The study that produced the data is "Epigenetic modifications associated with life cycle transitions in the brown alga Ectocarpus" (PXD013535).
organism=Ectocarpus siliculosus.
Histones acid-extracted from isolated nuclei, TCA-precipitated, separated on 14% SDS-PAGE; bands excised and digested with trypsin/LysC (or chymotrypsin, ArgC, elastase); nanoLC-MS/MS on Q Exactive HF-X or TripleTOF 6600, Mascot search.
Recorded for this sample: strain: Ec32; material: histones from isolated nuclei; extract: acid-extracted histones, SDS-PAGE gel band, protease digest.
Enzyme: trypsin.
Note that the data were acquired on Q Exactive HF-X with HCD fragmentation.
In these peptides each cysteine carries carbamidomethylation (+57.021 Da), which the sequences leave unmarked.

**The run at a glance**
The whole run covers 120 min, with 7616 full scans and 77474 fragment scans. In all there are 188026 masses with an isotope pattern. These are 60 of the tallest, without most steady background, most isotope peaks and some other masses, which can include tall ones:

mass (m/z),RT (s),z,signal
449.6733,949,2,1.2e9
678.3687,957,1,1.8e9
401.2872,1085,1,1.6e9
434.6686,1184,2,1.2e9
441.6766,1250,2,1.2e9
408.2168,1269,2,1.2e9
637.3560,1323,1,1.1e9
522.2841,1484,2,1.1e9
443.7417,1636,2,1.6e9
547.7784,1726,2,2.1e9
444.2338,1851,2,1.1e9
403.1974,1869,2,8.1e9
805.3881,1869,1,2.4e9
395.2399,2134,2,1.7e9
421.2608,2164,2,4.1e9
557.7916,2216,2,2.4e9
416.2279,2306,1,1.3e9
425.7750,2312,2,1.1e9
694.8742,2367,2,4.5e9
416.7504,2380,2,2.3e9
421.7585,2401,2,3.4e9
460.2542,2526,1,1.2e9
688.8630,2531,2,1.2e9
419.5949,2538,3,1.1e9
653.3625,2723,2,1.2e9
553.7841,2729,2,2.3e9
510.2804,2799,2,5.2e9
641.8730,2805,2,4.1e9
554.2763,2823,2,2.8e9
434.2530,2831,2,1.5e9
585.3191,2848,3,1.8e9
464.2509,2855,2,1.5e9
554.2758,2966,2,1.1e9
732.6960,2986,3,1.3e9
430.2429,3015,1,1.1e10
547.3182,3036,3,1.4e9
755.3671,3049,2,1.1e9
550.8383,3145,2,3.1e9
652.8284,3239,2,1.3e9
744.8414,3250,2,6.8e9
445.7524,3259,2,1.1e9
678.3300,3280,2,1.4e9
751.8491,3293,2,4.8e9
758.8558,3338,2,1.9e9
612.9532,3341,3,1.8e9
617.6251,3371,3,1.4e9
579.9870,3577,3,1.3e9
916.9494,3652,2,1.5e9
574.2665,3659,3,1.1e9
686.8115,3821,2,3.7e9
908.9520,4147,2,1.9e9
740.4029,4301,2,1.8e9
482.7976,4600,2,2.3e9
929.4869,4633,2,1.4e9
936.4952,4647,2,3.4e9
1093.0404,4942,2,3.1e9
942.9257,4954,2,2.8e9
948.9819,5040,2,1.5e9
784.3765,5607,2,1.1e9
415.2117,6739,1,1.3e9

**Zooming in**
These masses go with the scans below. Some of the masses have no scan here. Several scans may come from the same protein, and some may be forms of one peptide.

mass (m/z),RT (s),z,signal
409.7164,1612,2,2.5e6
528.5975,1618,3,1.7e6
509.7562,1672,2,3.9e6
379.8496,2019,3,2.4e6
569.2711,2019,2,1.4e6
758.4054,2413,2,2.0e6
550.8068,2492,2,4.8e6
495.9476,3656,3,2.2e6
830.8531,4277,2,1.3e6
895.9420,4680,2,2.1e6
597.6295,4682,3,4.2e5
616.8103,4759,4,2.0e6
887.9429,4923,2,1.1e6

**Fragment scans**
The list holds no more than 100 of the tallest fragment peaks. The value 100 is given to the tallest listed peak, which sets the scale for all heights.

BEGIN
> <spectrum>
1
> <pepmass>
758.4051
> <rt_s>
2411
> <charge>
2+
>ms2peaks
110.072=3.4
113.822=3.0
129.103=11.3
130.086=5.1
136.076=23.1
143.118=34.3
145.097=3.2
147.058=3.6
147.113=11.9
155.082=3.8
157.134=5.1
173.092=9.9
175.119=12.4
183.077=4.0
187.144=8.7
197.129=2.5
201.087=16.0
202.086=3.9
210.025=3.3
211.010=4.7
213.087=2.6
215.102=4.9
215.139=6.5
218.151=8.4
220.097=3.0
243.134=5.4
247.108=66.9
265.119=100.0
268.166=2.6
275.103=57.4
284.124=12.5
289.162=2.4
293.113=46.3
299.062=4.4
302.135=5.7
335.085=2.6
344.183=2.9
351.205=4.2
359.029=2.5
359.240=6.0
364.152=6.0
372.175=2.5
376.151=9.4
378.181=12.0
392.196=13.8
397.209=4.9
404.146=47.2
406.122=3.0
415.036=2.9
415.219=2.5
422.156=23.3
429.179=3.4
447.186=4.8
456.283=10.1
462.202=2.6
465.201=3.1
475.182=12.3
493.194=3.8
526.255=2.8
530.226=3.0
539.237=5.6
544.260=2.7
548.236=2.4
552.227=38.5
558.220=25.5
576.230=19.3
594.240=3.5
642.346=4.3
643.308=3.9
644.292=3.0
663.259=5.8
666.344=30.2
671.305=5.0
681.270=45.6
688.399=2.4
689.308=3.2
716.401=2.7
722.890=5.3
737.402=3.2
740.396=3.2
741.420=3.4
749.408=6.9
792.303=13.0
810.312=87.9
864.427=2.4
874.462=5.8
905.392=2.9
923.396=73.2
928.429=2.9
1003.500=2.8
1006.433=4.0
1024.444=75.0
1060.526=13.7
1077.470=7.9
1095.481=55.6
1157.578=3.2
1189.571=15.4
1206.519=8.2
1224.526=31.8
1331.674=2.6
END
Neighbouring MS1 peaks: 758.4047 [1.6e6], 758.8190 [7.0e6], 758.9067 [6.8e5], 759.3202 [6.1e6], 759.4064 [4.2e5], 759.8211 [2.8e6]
Likeliest peptide: ALK(me)EGEDASIELAR
P(correct): 40%
Fragment annotation: 157.134 -> a2+; 175.119 -> y1+; 359.240 -> y3+; 456.283 -> b4+; 642.346 -> b6+; 666.344 -> y12++; 688.399 -> y6+; 722.890 -> y13++; 741.420 -> y7-H2O+; 874.462 -> y8+; 1003.500 -> y9+; 1060.526 -> y10+; 1157.578 -> b11+; 1189.571 -> y11+; 1331.674 -> y12+

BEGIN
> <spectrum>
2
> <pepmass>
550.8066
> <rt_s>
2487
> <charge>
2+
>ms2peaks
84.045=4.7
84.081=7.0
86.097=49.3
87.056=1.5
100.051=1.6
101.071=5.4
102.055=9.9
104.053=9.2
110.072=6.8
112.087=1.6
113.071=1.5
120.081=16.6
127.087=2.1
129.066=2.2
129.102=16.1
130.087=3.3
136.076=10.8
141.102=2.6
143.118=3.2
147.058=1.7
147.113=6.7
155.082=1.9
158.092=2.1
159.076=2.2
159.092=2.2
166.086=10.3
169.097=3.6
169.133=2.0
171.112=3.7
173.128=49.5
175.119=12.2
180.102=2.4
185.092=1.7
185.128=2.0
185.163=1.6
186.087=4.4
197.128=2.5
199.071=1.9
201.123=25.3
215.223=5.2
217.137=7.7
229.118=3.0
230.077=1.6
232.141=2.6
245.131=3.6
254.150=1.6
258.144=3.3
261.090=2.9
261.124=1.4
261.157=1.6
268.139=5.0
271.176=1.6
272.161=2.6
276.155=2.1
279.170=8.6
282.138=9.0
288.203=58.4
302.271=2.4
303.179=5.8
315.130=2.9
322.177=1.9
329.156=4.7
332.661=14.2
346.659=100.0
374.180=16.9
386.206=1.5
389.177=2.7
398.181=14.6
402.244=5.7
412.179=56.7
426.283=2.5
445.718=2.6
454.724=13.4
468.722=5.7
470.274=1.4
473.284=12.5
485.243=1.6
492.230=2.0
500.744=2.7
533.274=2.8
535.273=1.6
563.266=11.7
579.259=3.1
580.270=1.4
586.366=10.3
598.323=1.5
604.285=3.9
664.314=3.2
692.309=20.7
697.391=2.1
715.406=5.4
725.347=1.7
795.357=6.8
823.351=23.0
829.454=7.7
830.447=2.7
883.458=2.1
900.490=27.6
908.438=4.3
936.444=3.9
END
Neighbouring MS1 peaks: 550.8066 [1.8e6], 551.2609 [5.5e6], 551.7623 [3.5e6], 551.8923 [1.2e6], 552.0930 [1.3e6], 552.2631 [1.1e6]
Likeliest peptide: TVANELAVAGR
P(correct): 99%
Fragment annotation: 84.045 -> imm. E-H2O; 86.097 -> imm. L/I; 87.056 -> imm. N; 102.055 -> imm. E; 112.087 -> imm. R-NH3; 158.092 -> y1-NH3+; 173.128 -> a2+; 175.119 -> y1+; 201.123 -> b2+; 232.141 -> y2+; 254.150 -> b3-H2O+; 272.161 -> b3+; 303.179 -> y3+; 315.130 -> int ANE; 386.206 -> b4+; 402.244 -> y4+; 473.284 -> y5+; 586.366 -> y6+; 697.391 -> y7-H2O+; 715.406 -> y7+; 829.454 -> y8+; 883.458 -> y9-NH3+; 900.490 -> y9+
Probably co-isolated: GDRPHEMIF/2 at m/z 551.26, with 166.086 -> y1+; 279.170 -> y2+; 329.156 -> b3+; 563.266 -> b5+; 692.309 -> b6+; 823.351 -> b7+

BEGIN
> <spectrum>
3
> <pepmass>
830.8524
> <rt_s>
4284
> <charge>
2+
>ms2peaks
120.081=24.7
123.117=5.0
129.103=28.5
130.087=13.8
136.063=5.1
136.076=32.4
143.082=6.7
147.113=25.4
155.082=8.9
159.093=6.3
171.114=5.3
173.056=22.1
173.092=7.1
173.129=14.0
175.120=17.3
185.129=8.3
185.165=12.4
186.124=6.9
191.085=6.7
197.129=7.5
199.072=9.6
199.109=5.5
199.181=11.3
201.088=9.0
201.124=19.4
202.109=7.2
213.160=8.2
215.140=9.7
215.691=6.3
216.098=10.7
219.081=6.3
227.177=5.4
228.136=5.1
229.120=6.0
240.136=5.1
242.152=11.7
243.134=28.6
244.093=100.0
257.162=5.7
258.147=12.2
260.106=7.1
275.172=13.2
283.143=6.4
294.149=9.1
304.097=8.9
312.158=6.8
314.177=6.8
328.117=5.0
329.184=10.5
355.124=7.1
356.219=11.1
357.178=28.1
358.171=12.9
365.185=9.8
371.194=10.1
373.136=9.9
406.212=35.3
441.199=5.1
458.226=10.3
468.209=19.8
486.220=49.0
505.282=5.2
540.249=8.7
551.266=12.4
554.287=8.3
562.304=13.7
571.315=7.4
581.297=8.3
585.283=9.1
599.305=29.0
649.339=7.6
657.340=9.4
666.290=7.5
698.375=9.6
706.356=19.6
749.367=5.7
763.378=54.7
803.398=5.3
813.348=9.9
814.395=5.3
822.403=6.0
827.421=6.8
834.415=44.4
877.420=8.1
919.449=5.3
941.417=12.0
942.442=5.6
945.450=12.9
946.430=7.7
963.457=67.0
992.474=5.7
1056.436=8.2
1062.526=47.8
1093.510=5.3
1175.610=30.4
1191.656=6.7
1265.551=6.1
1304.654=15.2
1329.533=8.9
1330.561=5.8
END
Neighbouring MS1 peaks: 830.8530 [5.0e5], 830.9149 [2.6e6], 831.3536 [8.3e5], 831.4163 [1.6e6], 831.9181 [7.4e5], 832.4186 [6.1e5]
Likeliest peptide: unidentified

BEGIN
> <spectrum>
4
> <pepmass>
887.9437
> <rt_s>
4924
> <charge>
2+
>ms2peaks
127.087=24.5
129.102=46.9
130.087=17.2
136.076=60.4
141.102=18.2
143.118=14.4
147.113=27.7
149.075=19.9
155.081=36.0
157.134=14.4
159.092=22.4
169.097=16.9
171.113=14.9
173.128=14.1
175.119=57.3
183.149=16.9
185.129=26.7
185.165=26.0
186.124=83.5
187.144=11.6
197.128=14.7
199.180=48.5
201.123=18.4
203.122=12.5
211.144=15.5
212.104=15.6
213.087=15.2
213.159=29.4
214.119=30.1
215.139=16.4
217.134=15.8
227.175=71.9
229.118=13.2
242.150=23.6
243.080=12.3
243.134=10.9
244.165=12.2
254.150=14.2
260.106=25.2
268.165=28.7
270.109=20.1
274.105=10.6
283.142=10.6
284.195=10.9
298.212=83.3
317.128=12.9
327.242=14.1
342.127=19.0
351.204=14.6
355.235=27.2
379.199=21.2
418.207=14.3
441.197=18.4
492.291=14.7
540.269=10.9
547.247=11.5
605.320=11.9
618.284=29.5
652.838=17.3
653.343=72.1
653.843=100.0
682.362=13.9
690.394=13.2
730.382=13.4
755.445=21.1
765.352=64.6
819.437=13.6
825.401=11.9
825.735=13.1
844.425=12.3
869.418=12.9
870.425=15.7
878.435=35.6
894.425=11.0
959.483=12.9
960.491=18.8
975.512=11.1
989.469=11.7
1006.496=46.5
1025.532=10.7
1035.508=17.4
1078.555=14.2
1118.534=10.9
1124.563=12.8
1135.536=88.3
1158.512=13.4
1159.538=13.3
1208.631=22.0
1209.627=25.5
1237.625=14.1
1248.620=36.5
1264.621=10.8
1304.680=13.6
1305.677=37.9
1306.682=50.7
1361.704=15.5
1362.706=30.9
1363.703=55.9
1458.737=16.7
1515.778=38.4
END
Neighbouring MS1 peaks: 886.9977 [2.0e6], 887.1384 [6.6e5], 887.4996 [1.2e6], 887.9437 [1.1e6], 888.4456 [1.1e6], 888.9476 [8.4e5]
Likeliest peptide: MQGPLLEQIFAENER
P(correct): 99%
Fragment annotation: 175.119 -> y1+; 243.080 -> b2-NH3+; 260.106 -> b2+; 268.165 -> int GPL; 283.142 -> int QGP; 317.128 -> b3+; 418.207 -> y3+; 547.247 -> y4+; 618.284 -> y5+; 765.352 -> y6+; 878.435 -> y7+; 989.469 -> y8-NH3+; 1006.496 -> y8+; 1135.536 -> y9+; 1248.620 -> y10+; 1361.704 -> y11+; 1515.778 -> y13+

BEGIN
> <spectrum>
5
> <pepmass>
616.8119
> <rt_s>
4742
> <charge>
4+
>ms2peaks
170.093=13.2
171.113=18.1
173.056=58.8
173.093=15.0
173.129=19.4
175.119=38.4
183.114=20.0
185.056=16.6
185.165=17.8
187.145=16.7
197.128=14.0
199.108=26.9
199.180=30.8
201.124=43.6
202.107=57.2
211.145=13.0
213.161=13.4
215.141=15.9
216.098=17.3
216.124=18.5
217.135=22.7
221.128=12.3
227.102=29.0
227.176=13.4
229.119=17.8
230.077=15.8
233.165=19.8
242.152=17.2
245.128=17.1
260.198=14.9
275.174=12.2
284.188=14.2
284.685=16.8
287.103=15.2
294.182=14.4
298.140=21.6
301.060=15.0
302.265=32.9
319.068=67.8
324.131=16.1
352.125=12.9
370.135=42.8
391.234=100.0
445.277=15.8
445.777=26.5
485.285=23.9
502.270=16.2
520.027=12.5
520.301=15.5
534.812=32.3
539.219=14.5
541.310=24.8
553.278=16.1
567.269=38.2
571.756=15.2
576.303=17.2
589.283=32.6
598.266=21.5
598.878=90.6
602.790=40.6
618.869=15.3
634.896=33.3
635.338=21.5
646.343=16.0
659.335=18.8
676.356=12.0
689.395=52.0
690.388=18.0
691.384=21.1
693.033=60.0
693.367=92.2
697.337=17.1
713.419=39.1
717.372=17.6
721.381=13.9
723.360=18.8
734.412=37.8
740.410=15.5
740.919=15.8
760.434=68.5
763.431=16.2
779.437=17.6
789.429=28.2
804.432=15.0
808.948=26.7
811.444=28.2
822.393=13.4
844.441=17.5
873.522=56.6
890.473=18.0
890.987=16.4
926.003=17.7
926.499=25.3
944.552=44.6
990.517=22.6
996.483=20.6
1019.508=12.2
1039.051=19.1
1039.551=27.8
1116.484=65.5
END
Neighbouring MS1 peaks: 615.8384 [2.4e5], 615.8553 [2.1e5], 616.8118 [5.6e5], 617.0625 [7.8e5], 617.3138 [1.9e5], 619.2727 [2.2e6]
Likeliest peptide: N(deam)GGGTPEAYHVAVEHALAGLQPFK
P(correct): 95%
Fragment annotation: 173.056 -> b2+; 216.098 -> int GGT; 230.077 -> b3+; 242.152 -> int LAG; 287.103 -> b4+; 294.182 -> y2+; 298.140 -> int PEA; 370.135 -> b5-H2O+; 391.234 -> y3+; 502.270 -> y4-NH3+; 541.310 -> y10++; 598.266 -> int PEAYH; 689.395 -> y6+; 693.033 -> y19+++; 693.367 -> y19+++ isotope; 740.410 -> y14++; 740.919 -> y14++ isotope; 760.434 -> y7+; 808.948 -> y15++; 873.522 -> y8+; 890.473 -> y16++; 926.003 -> y17++; 926.499 -> y17++ isotope; 944.552 -> y9+; 990.517 -> y18++; 1039.051 -> y19++; 1039.551 -> y19++ isotope

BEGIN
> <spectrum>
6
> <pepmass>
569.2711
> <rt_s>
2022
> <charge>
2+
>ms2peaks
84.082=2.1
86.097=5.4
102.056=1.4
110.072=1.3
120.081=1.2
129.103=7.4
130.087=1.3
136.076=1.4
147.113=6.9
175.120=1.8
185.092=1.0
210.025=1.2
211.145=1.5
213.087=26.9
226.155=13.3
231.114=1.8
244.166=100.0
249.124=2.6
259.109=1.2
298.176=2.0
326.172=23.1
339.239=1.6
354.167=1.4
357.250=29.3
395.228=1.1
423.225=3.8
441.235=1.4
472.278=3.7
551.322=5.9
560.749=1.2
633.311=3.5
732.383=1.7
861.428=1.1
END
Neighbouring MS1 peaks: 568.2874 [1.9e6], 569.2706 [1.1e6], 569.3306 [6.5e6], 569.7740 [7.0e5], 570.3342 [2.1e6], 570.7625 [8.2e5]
Likeliest peptide: EFEVGYTHR
P(correct): 90%
Fragment annotation: 102.056 -> a1+; 110.072 -> imm. H; 120.081 -> imm. F; 136.076 -> imm. Y; 175.120 -> y1+; 249.124 -> a2+; 259.109 -> b2-H2O+; 560.749 -> p-NH3++; 633.311 -> y5+; 732.383 -> y6+; 861.428 -> y7+

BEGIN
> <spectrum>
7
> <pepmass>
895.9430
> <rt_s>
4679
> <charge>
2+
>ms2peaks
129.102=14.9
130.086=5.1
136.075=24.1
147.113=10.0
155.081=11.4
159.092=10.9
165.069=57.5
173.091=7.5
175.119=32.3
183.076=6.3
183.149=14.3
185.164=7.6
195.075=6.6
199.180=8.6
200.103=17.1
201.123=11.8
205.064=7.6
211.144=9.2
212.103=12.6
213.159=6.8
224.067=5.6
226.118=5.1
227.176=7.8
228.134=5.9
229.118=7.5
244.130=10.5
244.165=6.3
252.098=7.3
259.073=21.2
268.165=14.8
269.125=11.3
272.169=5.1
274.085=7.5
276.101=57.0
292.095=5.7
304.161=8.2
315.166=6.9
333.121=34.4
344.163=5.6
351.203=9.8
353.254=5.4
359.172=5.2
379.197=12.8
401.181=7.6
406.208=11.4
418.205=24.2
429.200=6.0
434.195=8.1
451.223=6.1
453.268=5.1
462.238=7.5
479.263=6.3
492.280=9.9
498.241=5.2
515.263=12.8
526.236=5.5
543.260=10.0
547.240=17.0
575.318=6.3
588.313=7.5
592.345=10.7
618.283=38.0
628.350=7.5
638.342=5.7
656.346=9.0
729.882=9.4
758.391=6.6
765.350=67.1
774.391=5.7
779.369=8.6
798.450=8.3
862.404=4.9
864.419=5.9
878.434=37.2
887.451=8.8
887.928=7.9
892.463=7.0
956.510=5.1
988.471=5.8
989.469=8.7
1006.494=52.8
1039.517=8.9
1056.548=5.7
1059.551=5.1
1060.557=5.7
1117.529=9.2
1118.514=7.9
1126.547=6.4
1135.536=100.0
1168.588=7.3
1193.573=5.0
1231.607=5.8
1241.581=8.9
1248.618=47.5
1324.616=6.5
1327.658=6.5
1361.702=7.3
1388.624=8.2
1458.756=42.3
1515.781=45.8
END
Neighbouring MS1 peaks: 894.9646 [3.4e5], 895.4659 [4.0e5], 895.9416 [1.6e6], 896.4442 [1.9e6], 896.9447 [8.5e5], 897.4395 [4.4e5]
Against scan 4, the neutral mass is about 16.00 Da heavier. Recurring here: that scan's y5+, y6+, y7+, y8+, y9+, y10+, y11+ and y13+. Moved by the same mass: that scan's b2+ to 276.101, b3+ to 333.121.
Likeliest peptide: M(ox)QGPLLEQIFAENER
P(correct): 99%
Fragment annotation: 155.081 -> int GP; 175.119 -> y1+; 183.149 -> int PL-CO; 199.180 -> int LL-CO; 211.144 -> int PL; 212.103 -> b2-CH4SO+; 227.176 -> int LL; 259.073 -> b2-NH3+; 268.165 -> int GPL; 269.125 -> b3-CH4SO+; 276.101 -> b2+; 304.161 -> y2+; 333.121 -> b3+; 401.181 -> y3-NH3+; 418.205 -> y3+; 453.268 -> int PLLE; 479.263 -> b5-CH4SO+; 515.263 -> a5+; 526.236 -> b5-NH3+; 543.260 -> b5+; 547.240 -> y4+; 592.345 -> b6-CH4SO+; 618.283 -> y5+; 628.350 -> a6+; 656.346 -> b6+; 729.882 -> y12++; 758.391 -> y13++; 765.350 -> y6+; 878.434 -> y7+; 989.469 -> y8-NH3+; 1006.494 -> y8+; 1117.529 -> y9-H2O+; 1118.514 -> y9-NH3+; 1135.536 -> y9+; 1248.618 -> y10+; 1361.702 -> y11+; 1458.756 -> y12+; 1515.781 -> y13+

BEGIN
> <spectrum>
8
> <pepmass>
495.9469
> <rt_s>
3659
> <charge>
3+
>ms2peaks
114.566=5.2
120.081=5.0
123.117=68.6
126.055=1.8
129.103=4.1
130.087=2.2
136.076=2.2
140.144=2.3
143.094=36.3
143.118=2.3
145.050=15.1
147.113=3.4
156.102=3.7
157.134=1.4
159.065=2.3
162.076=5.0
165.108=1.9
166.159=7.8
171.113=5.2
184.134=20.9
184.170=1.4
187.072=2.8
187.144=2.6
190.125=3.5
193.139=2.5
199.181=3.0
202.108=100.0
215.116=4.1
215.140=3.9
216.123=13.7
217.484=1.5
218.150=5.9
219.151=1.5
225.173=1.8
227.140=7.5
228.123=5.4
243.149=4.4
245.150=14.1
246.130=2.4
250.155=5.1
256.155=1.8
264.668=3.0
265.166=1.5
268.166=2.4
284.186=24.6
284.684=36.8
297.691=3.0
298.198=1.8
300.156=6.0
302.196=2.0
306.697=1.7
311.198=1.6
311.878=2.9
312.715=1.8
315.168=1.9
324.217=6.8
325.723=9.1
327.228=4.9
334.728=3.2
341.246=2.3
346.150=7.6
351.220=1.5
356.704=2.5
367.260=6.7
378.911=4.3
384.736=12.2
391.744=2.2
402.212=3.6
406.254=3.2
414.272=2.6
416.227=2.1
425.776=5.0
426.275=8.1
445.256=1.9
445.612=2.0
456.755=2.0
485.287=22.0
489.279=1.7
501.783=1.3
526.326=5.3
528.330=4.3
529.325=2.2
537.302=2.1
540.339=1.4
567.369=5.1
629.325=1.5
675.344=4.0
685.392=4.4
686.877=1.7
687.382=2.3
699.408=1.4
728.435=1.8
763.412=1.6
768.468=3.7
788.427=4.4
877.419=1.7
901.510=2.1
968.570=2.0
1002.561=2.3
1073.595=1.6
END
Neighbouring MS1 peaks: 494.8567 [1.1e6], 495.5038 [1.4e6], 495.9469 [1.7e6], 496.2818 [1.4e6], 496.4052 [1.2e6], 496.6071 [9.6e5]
Likeliest peptide: LGELATLLADRDAK
P(correct): 90%
Fragment annotation: 129.103 -> y1-H2O+; 130.087 -> y1-NH3+; 143.118 -> a2+; 147.113 -> y1+; 171.113 -> b2+; 218.150 -> y2+; 300.156 -> b3+; 315.168 -> y3-H2O+; 489.279 -> y4+; 501.783 -> y9++; 537.302 -> y10++; 675.344 -> y6+; 686.877 -> y13++; 687.382 -> y13++ isotope; 788.427 -> y7+; 901.510 -> y8+; 1002.561 -> y9+; 1073.595 -> y10+

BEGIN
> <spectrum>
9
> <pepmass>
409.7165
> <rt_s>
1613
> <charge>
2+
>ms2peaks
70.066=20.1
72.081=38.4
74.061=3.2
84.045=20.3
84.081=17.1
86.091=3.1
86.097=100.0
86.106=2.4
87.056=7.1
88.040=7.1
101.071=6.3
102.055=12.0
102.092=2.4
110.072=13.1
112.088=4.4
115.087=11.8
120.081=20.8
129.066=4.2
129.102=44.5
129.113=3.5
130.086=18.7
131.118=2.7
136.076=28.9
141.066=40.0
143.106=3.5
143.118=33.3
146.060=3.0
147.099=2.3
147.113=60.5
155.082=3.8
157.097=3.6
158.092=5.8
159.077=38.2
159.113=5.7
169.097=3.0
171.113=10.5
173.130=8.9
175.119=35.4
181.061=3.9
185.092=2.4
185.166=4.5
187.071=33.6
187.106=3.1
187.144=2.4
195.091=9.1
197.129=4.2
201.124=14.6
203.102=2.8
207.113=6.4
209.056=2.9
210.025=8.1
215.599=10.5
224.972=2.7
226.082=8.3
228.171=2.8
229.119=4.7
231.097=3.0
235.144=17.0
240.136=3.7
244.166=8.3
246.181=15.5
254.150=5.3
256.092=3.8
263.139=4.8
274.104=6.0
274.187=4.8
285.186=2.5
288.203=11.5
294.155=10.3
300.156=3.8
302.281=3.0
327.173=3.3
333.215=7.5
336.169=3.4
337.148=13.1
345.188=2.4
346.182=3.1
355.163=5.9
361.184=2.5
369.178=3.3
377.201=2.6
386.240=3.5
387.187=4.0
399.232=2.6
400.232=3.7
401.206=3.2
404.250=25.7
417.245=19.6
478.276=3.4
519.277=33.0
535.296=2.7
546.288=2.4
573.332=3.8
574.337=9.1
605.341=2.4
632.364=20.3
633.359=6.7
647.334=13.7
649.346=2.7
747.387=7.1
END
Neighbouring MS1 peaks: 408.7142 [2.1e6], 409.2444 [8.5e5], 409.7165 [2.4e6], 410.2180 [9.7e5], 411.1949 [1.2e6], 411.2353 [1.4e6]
Likeliest peptide: ADIDASVK
P(correct): 99%
Fragment annotation: 72.081 -> imm. V; 84.081 -> imm. K-NH3; 86.097 -> imm. L/I; 88.040 -> imm. D; 129.102 -> y1-H2O+; 130.086 -> y1-NH3+; 147.113 -> y1+; 159.077 -> a2+; 187.071 -> b2+; 228.171 -> y2-H2O+; 246.181 -> y2+; 256.092 -> int DAS-H2O; 274.104 -> int DAS; 300.156 -> b3+; 333.215 -> y3+; 386.240 -> y4-H2O+; 387.187 -> int IDAS; 401.206 -> p-NH3++; 404.250 -> y4+; 519.277 -> y5+; 632.364 -> y6+; 747.387 -> y7+

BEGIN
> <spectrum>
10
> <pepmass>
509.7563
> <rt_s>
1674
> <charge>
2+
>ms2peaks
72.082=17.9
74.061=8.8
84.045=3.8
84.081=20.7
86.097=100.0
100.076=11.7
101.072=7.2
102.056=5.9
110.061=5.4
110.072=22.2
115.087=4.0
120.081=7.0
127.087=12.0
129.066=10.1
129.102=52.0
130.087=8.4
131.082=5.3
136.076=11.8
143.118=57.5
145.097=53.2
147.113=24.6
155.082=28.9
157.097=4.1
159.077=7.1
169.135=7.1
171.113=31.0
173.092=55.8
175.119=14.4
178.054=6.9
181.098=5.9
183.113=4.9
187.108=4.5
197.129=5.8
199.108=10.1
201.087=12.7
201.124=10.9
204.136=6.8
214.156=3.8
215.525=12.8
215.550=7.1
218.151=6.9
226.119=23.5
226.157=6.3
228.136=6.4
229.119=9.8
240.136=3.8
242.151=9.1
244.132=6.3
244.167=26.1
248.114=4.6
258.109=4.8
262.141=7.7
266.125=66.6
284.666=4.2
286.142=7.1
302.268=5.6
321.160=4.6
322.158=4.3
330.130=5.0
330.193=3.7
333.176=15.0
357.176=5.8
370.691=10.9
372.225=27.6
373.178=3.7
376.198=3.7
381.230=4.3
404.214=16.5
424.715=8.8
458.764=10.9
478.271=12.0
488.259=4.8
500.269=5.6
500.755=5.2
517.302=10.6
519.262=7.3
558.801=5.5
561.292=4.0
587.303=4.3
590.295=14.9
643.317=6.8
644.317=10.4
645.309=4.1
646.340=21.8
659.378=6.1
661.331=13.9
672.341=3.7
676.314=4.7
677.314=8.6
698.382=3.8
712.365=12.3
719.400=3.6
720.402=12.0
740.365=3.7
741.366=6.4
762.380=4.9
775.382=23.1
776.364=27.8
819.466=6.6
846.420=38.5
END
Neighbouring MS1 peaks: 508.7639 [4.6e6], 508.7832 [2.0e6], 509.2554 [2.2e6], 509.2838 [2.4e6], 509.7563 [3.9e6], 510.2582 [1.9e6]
Likeliest peptide: AGLDAAM(ox)PAGK picked at isotope +1
P(correct): 99%
Fragment annotation: 84.081 -> imm. K-NH3; 86.097 -> imm. L/I; 101.072 -> a2+; 129.066 -> b2+; 129.102 -> y1-H2O+; 130.087 -> y1-NH3+; 147.113 -> y1+; 187.108 -> y2-NH3+; 204.136 -> y2+; 214.156 -> a3+; 226.119 -> int PAG; 242.151 -> b3+; 258.109 -> int DAA; 286.142 -> int GLD; 357.176 -> b4+; 372.225 -> y4+; 519.262 -> y5+; 590.295 -> y6+; 644.317 -> y7-NH3+; 661.331 -> y7+; 712.365 -> y8-CH4SO+; 776.364 -> y8+

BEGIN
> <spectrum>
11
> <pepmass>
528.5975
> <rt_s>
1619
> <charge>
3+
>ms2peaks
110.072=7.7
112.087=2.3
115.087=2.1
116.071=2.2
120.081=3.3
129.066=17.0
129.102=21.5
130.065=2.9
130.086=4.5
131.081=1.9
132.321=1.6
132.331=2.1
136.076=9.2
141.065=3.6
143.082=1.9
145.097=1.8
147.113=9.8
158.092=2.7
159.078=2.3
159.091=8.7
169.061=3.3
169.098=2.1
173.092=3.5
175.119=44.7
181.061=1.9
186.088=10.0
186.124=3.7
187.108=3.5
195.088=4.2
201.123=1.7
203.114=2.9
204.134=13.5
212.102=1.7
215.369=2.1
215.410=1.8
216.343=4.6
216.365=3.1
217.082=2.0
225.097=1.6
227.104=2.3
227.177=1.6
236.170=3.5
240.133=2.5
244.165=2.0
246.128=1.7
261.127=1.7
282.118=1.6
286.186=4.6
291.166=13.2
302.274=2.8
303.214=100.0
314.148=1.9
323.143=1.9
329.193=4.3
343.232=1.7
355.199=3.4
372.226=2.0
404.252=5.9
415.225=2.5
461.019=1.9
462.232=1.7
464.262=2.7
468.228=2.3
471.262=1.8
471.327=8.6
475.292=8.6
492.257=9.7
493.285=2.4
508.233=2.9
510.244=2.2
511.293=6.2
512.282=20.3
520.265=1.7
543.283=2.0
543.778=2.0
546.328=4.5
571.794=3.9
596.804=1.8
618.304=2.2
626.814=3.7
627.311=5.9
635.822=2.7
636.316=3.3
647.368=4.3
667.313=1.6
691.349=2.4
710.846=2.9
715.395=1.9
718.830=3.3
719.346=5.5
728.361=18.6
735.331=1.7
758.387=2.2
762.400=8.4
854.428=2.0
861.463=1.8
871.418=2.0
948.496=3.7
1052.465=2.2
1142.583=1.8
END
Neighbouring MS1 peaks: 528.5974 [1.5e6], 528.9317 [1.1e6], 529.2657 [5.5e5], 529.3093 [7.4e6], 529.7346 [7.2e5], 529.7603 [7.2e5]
Likeliest peptide: GAGQQGHSVDTAALSGK
P(correct): 99%
Fragment annotation: 110.072 -> imm. H; 129.066 -> b2+; 129.102 -> y1-H2O+; 130.086 -> y1-NH3+; 147.113 -> y1+; 158.092 -> a3+; 186.088 -> b3+; 186.124 -> y2-H2O+; 187.108 -> y2-NH3+; 204.134 -> y2+; 282.118 -> int GHS; 291.166 -> y3+; 314.148 -> b4+; 404.252 -> y4+; 475.292 -> y5+; 543.283 -> y11++; 546.328 -> y6+; 571.794 -> y12++; 626.814 -> y13-H2O++; 627.311 -> y13-NH3++; 635.822 -> y13++; 647.368 -> y7+; 691.349 -> y14-NH3++; 719.346 -> b16++; 728.361 -> y15++; 762.400 -> y8+; 861.463 -> y9+; 948.496 -> y10+; 1142.583 -> y12+

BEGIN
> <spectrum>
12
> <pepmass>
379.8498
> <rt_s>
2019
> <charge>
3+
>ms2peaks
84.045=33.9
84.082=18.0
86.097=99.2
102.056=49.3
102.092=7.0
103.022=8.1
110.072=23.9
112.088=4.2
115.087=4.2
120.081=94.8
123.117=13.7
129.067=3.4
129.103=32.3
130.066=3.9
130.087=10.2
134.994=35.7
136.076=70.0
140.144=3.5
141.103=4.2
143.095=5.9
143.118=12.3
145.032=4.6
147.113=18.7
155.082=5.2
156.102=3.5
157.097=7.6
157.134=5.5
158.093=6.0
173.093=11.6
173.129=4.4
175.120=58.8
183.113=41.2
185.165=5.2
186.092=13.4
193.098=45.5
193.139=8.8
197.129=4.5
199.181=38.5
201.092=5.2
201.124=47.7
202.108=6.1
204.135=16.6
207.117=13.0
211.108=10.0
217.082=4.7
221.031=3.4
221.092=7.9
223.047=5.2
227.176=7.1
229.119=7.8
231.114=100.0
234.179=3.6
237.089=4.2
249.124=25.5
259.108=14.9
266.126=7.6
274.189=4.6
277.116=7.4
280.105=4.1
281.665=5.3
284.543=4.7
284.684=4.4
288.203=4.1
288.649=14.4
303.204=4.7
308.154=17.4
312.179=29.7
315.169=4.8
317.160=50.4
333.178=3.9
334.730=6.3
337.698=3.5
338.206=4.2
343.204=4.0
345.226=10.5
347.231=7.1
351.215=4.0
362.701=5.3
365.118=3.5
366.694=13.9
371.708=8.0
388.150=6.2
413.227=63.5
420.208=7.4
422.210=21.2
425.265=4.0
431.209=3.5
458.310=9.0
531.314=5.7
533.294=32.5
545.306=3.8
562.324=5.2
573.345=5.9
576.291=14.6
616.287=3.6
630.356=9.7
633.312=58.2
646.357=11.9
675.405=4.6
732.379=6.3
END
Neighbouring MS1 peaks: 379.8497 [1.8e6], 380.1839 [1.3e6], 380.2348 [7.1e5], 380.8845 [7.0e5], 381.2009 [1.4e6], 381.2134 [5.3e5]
The same neutral mass as scan 6, at another charge and at about the same time. Shared peaks include that scan's y1+, y5+ and y6+.
Likeliest peptide: EFEVGYTHR
P(correct): 99%
Fragment annotation: 84.045 -> imm. E-H2O; 102.056 -> a1+; 110.072 -> imm. H; 112.088 -> imm. R-NH3; 120.081 -> imm. F; 129.103 -> int VG-CO; 136.076 -> imm. Y; 157.097 -> int VG; 158.093 -> y1-NH3+; 175.120 -> y1+; 193.098 -> int GY-CO; 201.124 -> int EV-CO; 207.117 -> y3++; 211.108 -> int EV-H2O; 221.092 -> int GY; 229.119 -> int EV; 249.124 -> a2+; 259.108 -> b2-H2O+; 277.116 -> b2+; 288.649 -> y4++; 308.154 -> y5-H2O++; 312.179 -> y2+; 317.160 -> y5++; 366.694 -> y6++; 388.150 -> b3-H2O+; 413.227 -> y3+; 422.210 -> y7-H2O++; 576.291 -> y4+; 616.287 -> y5-NH3+; 633.312 -> y5+; 732.379 -> y6+

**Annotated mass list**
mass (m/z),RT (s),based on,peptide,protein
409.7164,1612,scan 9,ADIDASVK,BRO1 domain-containing protein (D7FMH5)
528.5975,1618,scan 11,GAGQQGHSVDTAALSGK,BRO1 domain-containing protein (D7FMH5)
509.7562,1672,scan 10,AGLDAAM(ox)PAGK picked at isotope +1,BRO1 domain-containing protein (D7FMH5)
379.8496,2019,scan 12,EFEVGYTHR,BRO1 domain-containing protein (D7FMH5)
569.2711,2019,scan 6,EFEVGYTHR,BRO1 domain-containing protein (D7FMH5)
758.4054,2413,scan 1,ALK(me)EGEDASIELAR (only a guess),"BRO1 domain-containing protein (D7FMH5), if the peptide is right"
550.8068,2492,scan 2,TVANELAVAGR,BRO1 domain-containing protein (D7FMH5)
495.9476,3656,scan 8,LGELATLLADRDAK,BRO1 domain-containing protein (D7FMH5)
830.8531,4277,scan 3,unknown,-
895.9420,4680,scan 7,M(ox)QGPLLEQIFAENER,BRO1 domain-containing protein (D7FMH5)
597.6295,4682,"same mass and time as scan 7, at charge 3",M(ox)QGPLLEQIFAENER,BRO1 domain-containing protein (D7FMH5)
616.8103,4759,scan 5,N(deam)GGGTPEAYHVAVEHALAGLQPFK,BRO1 domain-containing protein (D7FMH5)
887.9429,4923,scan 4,MQGPLLEQIFAENER,BRO1 domain-containing protein (D7FMH5)

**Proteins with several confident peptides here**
- Scans 2, 4, 5, 6, 7, 8, 9, 10, 11 and 12: 8 peptides of BRO1 domain-containing protein (Esi_0017_0013, D7FMH5). These scans cover residues 517-527, 530-560, 572-629 and 698-706 of its 815 residues. Scan 1 may belong here too.